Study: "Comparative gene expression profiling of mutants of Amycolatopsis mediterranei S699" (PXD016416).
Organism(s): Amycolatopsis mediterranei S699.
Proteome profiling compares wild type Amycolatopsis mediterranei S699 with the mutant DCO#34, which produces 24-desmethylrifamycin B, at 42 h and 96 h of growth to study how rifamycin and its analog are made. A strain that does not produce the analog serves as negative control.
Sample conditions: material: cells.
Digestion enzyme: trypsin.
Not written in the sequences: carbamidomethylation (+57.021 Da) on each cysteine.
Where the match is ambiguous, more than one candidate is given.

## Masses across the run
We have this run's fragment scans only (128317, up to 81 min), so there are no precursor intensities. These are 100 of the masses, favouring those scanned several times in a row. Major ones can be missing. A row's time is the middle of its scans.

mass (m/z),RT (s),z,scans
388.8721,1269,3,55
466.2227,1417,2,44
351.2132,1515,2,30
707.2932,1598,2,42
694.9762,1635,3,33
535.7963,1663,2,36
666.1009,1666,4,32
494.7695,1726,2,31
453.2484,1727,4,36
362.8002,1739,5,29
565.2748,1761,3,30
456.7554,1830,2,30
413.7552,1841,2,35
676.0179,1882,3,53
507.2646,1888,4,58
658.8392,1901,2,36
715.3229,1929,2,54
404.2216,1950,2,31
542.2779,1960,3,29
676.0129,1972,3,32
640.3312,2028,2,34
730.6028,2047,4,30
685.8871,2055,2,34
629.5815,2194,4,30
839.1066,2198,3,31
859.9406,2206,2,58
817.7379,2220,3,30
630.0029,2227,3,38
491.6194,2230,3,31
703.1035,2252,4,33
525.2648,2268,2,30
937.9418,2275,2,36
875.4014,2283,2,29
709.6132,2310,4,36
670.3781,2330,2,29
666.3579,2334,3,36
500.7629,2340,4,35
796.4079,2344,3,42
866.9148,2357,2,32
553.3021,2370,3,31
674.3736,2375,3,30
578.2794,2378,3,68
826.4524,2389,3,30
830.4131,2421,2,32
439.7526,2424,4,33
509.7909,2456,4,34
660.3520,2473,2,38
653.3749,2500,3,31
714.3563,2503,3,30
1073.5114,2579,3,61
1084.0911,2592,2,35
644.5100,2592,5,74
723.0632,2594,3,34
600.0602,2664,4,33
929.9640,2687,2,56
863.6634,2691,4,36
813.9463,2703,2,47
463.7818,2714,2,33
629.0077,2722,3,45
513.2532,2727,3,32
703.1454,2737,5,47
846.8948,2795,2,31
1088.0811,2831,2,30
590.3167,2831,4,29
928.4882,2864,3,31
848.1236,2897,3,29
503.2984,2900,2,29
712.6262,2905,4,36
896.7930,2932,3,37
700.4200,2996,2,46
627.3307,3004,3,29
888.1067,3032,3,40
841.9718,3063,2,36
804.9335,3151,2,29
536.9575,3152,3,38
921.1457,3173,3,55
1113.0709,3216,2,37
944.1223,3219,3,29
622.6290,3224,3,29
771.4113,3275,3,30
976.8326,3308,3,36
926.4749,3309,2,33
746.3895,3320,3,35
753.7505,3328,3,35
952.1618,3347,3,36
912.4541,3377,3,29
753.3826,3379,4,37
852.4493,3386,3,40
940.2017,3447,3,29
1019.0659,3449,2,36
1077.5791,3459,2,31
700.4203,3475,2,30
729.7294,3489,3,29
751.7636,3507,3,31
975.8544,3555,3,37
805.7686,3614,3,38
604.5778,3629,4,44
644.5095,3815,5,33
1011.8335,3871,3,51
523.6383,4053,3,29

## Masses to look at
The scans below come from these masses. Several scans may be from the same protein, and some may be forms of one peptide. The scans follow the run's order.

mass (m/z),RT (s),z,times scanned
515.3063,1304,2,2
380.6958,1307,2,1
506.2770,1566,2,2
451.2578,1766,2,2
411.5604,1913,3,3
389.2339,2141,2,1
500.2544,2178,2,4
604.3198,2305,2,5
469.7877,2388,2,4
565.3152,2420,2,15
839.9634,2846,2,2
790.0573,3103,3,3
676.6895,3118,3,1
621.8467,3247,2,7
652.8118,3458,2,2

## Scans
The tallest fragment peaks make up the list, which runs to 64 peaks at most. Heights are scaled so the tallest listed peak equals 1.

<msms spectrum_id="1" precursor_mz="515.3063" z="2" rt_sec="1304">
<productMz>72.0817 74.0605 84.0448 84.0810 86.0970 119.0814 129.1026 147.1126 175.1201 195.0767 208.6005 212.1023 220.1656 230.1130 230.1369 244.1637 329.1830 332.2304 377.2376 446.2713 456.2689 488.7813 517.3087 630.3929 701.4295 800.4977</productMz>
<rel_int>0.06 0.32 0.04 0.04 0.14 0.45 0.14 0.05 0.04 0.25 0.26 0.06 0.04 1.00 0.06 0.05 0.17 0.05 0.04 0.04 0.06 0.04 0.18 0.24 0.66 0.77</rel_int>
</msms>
Peptide matches:
* TQVALANGKK | very strong
Fragment matches:
230.1130 b2
800.4977 y8
701.4295 y7
74.0605 a1
630.3929 y6
517.3087 y5
329.1830 b3
129.1026 y1-H2O
86.0970 imm. L/I
72.0817 imm. V
212.1023 b2-H2O
456.2689 y9-NH3 2+
332.2304 y3
147.1126 y1
84.0448 imm. Q-NH3
446.2713 y4
84.0810 imm. K-NH3

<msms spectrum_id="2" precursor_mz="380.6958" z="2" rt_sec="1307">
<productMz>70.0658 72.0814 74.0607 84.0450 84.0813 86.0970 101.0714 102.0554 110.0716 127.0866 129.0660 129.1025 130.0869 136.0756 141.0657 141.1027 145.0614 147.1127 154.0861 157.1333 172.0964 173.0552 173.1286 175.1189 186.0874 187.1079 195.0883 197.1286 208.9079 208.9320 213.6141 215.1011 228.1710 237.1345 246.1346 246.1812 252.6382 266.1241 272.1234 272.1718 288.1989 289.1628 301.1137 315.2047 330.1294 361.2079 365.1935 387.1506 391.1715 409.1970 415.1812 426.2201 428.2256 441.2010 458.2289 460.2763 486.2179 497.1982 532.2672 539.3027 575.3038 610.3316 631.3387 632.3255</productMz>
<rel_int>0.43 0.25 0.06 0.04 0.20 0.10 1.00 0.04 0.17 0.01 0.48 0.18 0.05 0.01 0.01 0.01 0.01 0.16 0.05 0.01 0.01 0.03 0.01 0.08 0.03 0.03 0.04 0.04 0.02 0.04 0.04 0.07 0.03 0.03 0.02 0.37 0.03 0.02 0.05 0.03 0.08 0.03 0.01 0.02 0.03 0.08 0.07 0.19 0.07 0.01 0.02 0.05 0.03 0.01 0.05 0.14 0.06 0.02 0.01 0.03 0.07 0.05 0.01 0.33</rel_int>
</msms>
Peptide matches:
* GAGDVDVK | very strong
Fragment matches:
101.0714 a2
129.0660 b2
246.1812 y2
632.3255 y6
72.0814 imm. V
84.0813 imm. K-NH3
387.1506 internal GDVD
129.1025 y1-H2O
147.1127 y1
460.2763 y4
361.2079 y3
575.3038 y5
215.1011 internal DV
130.0869 y1-NH3
272.1234 internal GDV
186.0874 b3
228.1710 y2-H2O
187.1079 internal DV-CO
173.0552 internal GD
330.1294 internal DVD
497.1982 b6-H2O
145.0614 internal GD-CO
301.1137 b4

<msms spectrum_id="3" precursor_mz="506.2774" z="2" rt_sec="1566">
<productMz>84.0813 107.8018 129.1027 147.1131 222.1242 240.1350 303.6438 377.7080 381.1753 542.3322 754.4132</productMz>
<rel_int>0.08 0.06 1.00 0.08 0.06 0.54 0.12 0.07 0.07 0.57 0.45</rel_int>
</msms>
Peptide matches:
* KEHGKAWR | weak
Fragment matches:
240.1350 b2-H2O
754.4132 y6
84.0813 imm. K-NH3
377.7080 y6 2+

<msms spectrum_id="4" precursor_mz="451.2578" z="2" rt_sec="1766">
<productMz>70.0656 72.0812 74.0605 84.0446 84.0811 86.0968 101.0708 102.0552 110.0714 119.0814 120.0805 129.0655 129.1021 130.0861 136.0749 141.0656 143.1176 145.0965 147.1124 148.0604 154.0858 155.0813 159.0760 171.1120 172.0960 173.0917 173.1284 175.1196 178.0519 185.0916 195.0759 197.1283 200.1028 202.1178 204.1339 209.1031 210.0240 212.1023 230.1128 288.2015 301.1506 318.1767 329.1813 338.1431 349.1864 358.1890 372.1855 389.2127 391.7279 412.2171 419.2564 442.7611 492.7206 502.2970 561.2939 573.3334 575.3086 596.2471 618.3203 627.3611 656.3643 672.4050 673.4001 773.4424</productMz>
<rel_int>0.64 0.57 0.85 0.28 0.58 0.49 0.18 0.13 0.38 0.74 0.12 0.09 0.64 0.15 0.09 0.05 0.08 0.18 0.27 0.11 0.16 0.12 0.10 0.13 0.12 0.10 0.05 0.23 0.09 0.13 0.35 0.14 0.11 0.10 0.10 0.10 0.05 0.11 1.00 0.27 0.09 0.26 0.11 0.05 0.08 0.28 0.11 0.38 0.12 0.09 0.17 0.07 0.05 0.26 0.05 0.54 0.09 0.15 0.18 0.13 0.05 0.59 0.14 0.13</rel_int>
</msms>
Relative to scan 1, the neutral mass is about 128.10 Da lighter. The peaks in common include scan 1's b2, b3 and y1. Shifted by that mass: that scan's y3 to 204.1339 (y2 here), y4 to 318.1767 (y3 here), y5 to 389.2127 (y4 here), y6 to 502.2970 (y5 here), y7 to 573.3334 (y6 here).
Peptide matches:
* TQVALANGK | very strong
Fragment matches:
230.1128 b2
74.0605 a1
129.1021 y1-H2O
672.4050 y7
84.0811 imm. K-NH3
72.0812 imm. V
573.3334 y6
86.0968 imm. L/I
389.2127 y4
84.0446 imm. Q-NH3
147.1124 y1
502.2970 y5
318.1767 y3
101.0708 imm. Q
130.0861 y1-NH3
171.1120 internal VA
329.1813 b3
212.1023 b2-H2O
372.1855 y4-NH3
202.1178 a2
204.1339 y2
301.1506 y3-NH3
143.1176 internal VA-CO

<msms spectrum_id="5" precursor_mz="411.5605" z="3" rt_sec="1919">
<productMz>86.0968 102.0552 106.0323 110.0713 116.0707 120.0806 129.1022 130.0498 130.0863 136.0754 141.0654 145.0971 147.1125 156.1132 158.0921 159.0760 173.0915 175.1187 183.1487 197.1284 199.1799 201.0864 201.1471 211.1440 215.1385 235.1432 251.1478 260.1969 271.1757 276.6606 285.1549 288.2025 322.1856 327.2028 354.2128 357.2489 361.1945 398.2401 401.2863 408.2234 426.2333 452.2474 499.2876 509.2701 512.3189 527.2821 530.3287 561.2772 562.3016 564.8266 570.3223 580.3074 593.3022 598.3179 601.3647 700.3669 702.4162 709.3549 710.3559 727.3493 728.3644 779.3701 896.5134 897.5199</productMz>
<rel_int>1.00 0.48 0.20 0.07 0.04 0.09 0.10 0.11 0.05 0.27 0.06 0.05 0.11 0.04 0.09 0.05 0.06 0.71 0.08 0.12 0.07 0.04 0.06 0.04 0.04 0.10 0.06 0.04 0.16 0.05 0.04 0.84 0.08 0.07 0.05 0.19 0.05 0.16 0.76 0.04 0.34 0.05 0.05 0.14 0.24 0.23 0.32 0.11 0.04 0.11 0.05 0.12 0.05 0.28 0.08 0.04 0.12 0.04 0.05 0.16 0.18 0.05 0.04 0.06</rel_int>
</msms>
Peptide matches: none found

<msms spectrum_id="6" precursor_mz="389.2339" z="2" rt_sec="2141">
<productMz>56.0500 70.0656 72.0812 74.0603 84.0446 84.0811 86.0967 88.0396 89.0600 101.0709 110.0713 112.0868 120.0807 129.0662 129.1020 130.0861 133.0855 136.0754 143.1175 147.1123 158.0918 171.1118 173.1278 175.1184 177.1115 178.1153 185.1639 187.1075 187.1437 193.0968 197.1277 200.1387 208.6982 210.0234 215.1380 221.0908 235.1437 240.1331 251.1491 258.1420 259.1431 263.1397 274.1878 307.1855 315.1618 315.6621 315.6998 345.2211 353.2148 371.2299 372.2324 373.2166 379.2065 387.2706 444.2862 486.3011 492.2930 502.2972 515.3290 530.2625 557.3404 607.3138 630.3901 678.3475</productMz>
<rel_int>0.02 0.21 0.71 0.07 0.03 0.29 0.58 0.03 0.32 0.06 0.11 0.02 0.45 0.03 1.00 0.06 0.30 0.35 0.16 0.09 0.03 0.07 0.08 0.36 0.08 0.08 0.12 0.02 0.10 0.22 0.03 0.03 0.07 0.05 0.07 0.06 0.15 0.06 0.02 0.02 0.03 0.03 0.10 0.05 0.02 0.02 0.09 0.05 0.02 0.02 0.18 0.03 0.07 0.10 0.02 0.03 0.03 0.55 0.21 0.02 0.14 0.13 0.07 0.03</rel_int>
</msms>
Peptide matches:
* YVAVAVR | moderate
Fragment matches:
72.0812 imm. V
175.1184 y1
136.0754 imm. Y
515.3290 y5
235.1437 a2
274.1878 y2
345.2211 y3
158.0918 y1-NH3
263.1397 b2
112.0868 imm. R-NH3
444.2862 y4

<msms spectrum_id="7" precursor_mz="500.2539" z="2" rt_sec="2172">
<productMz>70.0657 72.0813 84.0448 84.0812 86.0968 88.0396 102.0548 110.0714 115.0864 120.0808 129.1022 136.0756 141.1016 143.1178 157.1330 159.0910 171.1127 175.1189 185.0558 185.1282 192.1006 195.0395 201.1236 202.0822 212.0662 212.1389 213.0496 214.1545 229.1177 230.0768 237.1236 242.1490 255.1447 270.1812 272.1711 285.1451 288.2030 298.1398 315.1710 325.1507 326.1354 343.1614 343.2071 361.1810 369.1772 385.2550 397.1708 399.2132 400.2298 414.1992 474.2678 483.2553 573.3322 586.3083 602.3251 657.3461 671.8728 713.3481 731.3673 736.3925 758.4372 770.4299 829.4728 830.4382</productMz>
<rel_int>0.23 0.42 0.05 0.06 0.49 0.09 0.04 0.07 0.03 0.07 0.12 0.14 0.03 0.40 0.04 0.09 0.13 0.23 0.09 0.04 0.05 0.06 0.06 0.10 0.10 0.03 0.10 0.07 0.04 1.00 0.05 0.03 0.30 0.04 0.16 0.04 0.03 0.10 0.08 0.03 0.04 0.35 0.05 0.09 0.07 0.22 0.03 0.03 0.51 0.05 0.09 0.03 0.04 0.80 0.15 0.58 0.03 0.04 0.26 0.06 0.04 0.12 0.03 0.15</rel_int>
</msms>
Peptide matches:
* DNLAWGAPR | very strong
Fragment matches:
230.0768 b2
586.3083 y5
657.3461 y6
400.2298 y4
86.0968 imm. L/I
343.1614 b3
255.1447 y2-NH3
175.1189 y1
70.0657 imm. P
272.1711 y2
770.4299 y7
202.0822 a2
212.0662 b2-H2O
213.0496 b2-NH3
159.0910 imm. W
88.0396 a1
414.1992 b4
343.2071 y3
326.1354 b3-NH3
185.1282 internal LA
285.1451 y5-NH3 2+
157.1330 internal LA-CO
325.1507 b3-H2O
397.1708 b4-NH3

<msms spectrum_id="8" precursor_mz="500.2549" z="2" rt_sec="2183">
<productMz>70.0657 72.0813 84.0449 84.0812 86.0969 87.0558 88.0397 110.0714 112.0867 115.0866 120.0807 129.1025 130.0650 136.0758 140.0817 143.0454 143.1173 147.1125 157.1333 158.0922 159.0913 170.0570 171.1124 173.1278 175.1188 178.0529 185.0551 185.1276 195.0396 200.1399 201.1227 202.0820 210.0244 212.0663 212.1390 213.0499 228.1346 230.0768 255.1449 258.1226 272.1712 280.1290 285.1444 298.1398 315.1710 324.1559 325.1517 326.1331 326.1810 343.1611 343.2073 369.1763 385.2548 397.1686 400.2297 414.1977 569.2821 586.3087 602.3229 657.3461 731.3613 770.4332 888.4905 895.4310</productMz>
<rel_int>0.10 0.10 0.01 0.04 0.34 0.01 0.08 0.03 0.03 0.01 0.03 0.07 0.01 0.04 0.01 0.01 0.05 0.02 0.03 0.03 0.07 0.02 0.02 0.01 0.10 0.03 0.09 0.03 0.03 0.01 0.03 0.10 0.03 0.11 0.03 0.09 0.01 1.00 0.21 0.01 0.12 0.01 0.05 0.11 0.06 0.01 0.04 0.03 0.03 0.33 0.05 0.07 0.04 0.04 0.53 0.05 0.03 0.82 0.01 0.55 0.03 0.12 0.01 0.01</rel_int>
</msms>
The same precursor as scan 7 and at about the same time. Shared peaks include that scan's b4, y1, y2, y3, y4, y5, y6 and y7.
Peptide matches:
* DNLAWGAPR | very strong
Fragment matches:
230.0768 b2
586.3087 y5
657.3461 y6
400.2297 y4
86.0969 imm. L/I
343.1611 b3
255.1449 y2-NH3
272.1712 y2
770.4332 y7
212.0663 b2-H2O
70.0657 imm. P
175.1188 y1
202.0820 a2
213.0499 b2-NH3
88.0397 a1
159.0913 imm. W
285.1444 y5-NH3 2+
343.2073 y3
414.1977 b4
397.1686 b4-NH3
325.1517 b3-H2O
157.1333 internal LA-CO
185.1276 internal LA
326.1331 b3-NH3
326.1810 y3-NH3
112.0867 imm. R-NH3
569.2821 y5-NH3
158.0922 y1-NH3
228.1346 internal NL
87.0558 imm. N
200.1399 internal NL-CO
258.1226 internal AW

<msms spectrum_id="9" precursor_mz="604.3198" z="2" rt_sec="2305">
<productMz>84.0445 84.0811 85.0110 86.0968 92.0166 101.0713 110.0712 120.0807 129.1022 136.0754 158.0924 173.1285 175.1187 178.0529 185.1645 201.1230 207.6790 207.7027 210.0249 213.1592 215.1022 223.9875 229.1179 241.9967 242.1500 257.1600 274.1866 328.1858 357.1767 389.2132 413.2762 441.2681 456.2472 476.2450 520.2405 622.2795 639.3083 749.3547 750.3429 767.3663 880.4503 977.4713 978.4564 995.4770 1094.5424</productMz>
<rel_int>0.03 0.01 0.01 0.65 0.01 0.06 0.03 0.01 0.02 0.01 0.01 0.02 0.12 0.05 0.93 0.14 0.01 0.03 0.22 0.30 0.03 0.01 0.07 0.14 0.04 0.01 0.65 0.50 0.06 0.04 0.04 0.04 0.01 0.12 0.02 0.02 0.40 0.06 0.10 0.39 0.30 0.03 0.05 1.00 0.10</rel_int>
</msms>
Peptide matches:
* LVDLQYSDVR | very strong
Fragment matches:
995.4770 y8
185.1645 a2
274.1866 y2
86.0968 imm. L/I
328.1858 b3
639.3083 y5
767.3663 y6
880.4503 y7
213.1592 b2
201.1230 internal DL-CO
175.1187 y1
476.2450 y4
750.3429 y6-NH3
1094.5424 y9
229.1179 internal DL
357.1767 internal DLQ
749.3547 y6-H2O
101.0713 imm. Q
978.4564 y8-NH3
242.1500 internal LQ
413.2762 a4
389.2132 y3
441.2681 b4
977.4713 y8-H2O
84.0445 imm. Q-NH3
215.1022 internal VD
520.2405 internal DLQY
622.2795 y5-NH3
158.0924 y1-NH3
456.2472 internal VDLQ
136.0754 imm. Y
257.1600 y2-NH3

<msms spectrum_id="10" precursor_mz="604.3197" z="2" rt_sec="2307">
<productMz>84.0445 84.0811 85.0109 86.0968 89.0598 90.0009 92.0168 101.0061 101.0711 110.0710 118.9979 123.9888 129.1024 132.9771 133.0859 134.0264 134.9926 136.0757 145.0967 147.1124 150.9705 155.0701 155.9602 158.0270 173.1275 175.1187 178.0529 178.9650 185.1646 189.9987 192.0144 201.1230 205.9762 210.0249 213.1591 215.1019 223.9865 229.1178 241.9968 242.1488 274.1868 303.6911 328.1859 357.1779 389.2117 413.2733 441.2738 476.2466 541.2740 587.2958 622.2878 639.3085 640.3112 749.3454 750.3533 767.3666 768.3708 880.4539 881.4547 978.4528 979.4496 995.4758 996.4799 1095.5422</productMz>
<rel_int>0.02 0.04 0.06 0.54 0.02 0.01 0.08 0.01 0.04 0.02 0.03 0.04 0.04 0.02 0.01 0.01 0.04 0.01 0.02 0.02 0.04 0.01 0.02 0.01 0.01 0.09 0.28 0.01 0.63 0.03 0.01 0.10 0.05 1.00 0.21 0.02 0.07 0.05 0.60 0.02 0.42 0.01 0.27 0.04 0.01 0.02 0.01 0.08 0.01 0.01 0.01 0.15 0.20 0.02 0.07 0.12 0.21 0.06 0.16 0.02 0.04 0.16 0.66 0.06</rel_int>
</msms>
The same precursor as scan 9 and at about the same time. Recurring here: scan 9's y1, y2, y3, y4, y5, y6, y7 and y8.
Peptide matches:
* LVDLQYSDVR | very strong
Fragment matches:
185.1646 a2
86.0968 imm. L/I
274.1868 y2
328.1859 b3
213.1591 b2
995.4758 y8
639.3085 y5
767.3666 y6
201.1230 internal DL-CO
175.1187 y1
476.2466 y4
880.4539 y7
229.1178 internal DL
101.0711 imm. Q
357.1779 internal DLQ
215.1019 internal VD
978.4528 y8-NH3
242.1488 internal LQ
84.0445 imm. Q-NH3
413.2733 a4
441.2738 b4
136.0757 imm. Y
389.2117 y3
622.2878 y5-NH3

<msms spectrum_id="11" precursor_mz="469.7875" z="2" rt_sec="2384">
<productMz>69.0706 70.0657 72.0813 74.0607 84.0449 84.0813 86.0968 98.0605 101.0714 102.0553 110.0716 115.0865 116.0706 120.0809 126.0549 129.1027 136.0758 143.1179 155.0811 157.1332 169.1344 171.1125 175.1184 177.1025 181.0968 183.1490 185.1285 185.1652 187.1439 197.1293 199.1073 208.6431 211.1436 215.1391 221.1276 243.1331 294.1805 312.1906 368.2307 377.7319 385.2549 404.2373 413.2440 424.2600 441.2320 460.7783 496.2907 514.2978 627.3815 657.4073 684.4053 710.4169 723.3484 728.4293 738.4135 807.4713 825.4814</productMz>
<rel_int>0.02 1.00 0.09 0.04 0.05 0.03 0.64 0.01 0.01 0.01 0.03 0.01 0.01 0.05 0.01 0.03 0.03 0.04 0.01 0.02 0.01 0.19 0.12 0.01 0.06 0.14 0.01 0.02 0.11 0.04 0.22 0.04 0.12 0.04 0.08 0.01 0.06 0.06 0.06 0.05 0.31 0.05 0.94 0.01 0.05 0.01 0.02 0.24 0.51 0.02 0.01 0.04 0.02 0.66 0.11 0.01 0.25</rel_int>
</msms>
Peptide matches:
* IPTLEPLR | very strong
Fragment matches:
70.0657 imm. P
413.2440 y7 2+
728.4293 y6
86.0968 imm. L/I
627.3815 y5
385.2549 y3
825.4814 y7
514.2978 y4
199.1073 internal PT
171.1125 internal PT-CO
183.1490 a2
175.1184 y1
211.1436 b2
187.1439 internal TL-CO
181.0968 internal PT-H2O
312.1906 b3
294.1805 b3-H2O
368.2307 y3-NH3
84.0449 imm. E-H2O
404.2373 y7-H2O 2+
441.2320 internal PTLE
710.4169 y6-H2O
74.0607 imm. T
197.1293 internal TL-H2O
215.1391 internal TL
496.2907 y4-H2O
807.4713 y7-H2O
102.0553 imm. E
460.7783 prec-H2O 2+
243.1331 internal LE

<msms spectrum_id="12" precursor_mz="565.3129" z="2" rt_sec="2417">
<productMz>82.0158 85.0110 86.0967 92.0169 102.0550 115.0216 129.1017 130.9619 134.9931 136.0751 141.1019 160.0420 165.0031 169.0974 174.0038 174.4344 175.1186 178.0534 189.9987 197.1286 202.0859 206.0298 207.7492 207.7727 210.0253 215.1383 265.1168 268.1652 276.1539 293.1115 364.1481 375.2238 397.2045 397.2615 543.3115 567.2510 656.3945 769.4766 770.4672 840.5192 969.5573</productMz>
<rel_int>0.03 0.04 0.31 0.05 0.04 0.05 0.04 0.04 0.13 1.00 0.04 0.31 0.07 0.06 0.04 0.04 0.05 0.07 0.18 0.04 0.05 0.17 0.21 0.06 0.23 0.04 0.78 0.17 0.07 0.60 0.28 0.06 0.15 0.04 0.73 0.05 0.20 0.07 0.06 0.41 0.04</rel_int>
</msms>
Peptide matches: unassigned

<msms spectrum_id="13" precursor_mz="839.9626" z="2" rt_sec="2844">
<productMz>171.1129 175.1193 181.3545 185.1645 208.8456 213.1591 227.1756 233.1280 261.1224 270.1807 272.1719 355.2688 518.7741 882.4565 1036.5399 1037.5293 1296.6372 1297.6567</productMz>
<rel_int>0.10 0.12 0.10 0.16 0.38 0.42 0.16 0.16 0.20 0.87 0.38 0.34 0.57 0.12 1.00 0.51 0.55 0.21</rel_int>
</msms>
Peptide matches:
* VLGLPYPGGPPIDNAAK | strong
Fragment matches:
1036.5399 y11
270.1807 b3
518.7741 y11 2+
213.1591 b2
261.1224 internal PY
185.1645 a2
233.1280 internal PY-CO
171.1129 internal LG

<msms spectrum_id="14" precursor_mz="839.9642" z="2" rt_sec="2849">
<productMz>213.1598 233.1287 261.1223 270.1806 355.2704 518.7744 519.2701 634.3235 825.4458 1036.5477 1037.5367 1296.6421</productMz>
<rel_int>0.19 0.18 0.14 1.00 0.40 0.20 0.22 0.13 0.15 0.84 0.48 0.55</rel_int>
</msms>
Same precursor as scan 13 and at about the same time. Shared peaks include scan 13's b2, b3, y11 and y11 2+.
Peptide matches:
* VLGLPYPGGPPIDNAAK | strong
Fragment matches:
270.1806 b3
1036.5477 y11
518.7744 y11 2+
213.1598 b2
233.1287 internal PY-CO
825.4458 y8
261.1223 internal PY

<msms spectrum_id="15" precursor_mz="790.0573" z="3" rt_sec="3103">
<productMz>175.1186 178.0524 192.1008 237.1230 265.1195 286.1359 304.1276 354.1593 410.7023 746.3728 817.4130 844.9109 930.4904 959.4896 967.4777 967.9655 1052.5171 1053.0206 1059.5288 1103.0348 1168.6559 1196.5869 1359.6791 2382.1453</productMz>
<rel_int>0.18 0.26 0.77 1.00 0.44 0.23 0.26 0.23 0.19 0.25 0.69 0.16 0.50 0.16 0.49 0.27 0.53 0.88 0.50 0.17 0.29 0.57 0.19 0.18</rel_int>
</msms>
Peptide matches:
* YTGLDLQFAYHEIASQNLER | very strong
Fragment matches:
237.1230 a2
1053.0206 y18 2+ M+1
817.4130 y7
1196.5869 y10
1052.5171 y18 2+
1059.5288 y9
930.4904 y8
967.4777 y16 2+
265.1195 b2
967.9655 b17-NH3 2+
304.1276 b3-H2O
746.3728 y6
286.1359 internal GLD
1359.6791 y11
175.1186 y1
1103.0348 y19 2+
844.9109 y14-NH3 2+

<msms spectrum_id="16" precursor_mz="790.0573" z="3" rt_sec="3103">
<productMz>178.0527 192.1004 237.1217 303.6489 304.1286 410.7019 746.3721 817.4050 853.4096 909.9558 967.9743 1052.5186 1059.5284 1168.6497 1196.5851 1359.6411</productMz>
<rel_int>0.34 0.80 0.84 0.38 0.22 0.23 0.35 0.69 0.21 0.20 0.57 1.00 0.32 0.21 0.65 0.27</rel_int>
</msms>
The same precursor as scan 15 and at about the same time. The peaks in common include scan 15's y6, y7, y9, y10 and y18 2+.
Peptide matches:
* YTGLDLQFAYHEIASQNLER | strong
Fragment matches:
1052.5186 y18 2+
237.1217 a2
817.4050 y7
1196.5851 y10
746.3721 y6
1059.5284 y9
1359.6411 y11
304.1286 b3-H2O
853.4096 y14 2+
909.9558 y15 2+

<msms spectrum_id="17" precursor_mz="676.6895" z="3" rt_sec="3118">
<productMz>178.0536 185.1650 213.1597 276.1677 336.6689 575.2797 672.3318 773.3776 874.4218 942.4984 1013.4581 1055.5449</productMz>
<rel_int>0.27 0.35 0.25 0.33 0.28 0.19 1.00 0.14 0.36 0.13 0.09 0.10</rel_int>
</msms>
Peptide matches:
* LVTEEEVLAAVTTPPSDTR | strong
Fragment matches:
672.3318 y6
874.4218 y8
185.1650 a2
276.1677 y2
336.6689 y6 2+
213.1597 b2
575.2797 y5
773.3776 y7

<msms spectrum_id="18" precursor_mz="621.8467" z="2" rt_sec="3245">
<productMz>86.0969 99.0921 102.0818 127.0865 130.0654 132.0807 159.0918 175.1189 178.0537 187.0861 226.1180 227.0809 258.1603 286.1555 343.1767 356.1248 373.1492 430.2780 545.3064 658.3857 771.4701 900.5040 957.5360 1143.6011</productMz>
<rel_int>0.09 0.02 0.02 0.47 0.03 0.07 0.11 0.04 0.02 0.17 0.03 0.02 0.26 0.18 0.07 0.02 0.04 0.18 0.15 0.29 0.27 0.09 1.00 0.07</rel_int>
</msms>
Peptide matches:
* VWGEILDALAR | very strong
Fragment matches:
957.5360 y9
658.3857 y6
771.4701 y7
258.1603 a2
286.1555 b2
430.2780 y4
545.3064 y5
159.0918 imm. W
86.0969 imm. L/I
900.5040 y8
343.1767 b3
1143.6011 y10
373.1492 internal WGE
175.1189 y1

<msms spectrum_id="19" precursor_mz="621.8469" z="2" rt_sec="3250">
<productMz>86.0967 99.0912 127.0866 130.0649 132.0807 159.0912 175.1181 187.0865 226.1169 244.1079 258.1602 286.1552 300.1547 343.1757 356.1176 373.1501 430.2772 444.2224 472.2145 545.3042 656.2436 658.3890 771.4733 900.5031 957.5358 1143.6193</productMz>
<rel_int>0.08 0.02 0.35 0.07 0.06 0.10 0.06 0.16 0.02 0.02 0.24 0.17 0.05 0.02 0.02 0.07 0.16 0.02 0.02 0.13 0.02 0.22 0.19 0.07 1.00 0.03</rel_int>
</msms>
Same precursor as scan 18 and at about the same time. Shared peaks include scan 18's b3, y1, y4, y5, y6, y7, y9 and y10.
Peptide matches:
* VWGEILDALAR | very strong
Fragment matches:
957.5358 y9
258.1602 a2
658.3890 y6
771.4733 y7
286.1552 b2
430.2772 y4
545.3042 y5
159.0912 imm. W
86.0967 imm. L/I
373.1501 internal WGE
175.1181 y1
300.1547 internal GEI
1143.6193 y10
343.1757 b3
472.2145 b4
244.1079 internal WG
444.2224 a4

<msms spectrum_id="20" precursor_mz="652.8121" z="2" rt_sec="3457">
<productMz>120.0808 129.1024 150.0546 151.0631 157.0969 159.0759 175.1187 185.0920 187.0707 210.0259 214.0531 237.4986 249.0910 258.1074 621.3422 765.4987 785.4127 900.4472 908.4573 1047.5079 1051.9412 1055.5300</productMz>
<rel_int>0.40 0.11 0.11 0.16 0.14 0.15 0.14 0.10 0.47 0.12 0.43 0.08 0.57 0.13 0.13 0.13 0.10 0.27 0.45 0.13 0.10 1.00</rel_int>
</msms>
Peptide matches:
* DAAFDFSFSGLK | strong
Fragment matches:
187.0707 b2
120.0808 imm. F
900.4472 y8
159.0759 a2
1047.5079 y9
258.1074 b3
129.1024 y1-H2O
785.4127 y7

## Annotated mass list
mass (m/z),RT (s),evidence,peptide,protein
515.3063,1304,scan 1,TQVALANGKK,Proteasome component (A0A9R0NZG7)
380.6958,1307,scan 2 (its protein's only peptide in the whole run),GAGDVDVK,Uncharacterized protein (A0A9R0U6V5) (rests on one peptide)
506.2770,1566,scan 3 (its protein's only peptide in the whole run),KEHGKAWR (uncertain),"Integral membrane export protein (A0A9R0P5F1), if the peptide is right (rests on one peptide)"
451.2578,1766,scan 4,TQVALANGK,Proteasome component (A0A9R0NZG7)
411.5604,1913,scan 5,unknown,-
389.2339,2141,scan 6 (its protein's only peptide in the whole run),YVAVAVR (uncertain),"ROK family transcriptional regulator (A0A9R0NXD0), if the peptide is right (rests on one peptide)"
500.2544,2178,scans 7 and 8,DNLAWGAPR,Proteasome component (A0A9R0NZG7)
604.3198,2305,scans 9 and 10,LVDLQYSDVR,Proteasome component (A0A9R0NZG7)
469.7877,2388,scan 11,IPTLEPLR,Proteasome component (A0A9R0NZG7)
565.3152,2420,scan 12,unknown,-
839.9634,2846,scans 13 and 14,VLGLPYPGGPPIDNAAK,tsaD
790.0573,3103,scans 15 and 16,YTGLDLQFAYHEIASQNLER,Proteasome component (A0A9R0NZG7)
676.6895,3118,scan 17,LVTEEEVLAAVTTPPSDTR,Proteasome component (A0A9R0NZG7)
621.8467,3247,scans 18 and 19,VWGEILDALAR,Proteasome component (A0A9R0NZG7)
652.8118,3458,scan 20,DAAFDFSFSGLK,tsaD

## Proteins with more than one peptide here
- Scans 1, 4, 7, 8, 9, 10, 11, 15, 16, 17, 18 and 19: 8 peptides of Proteasome component (RAM_24920, A0A9R0NZG7). These scans cover residues 298-327, 340-350, 375-383, 386-395, 413-431 and 466-473 of its 500 residues.
- Scans 13, 14 and 20: 2 peptides of tRNA N6-adenosine threonylcarbamoyltransferase (tsaD, A0A9R0NRH1). These scans cover residues 179-195 and 213-224 of its 348 residues.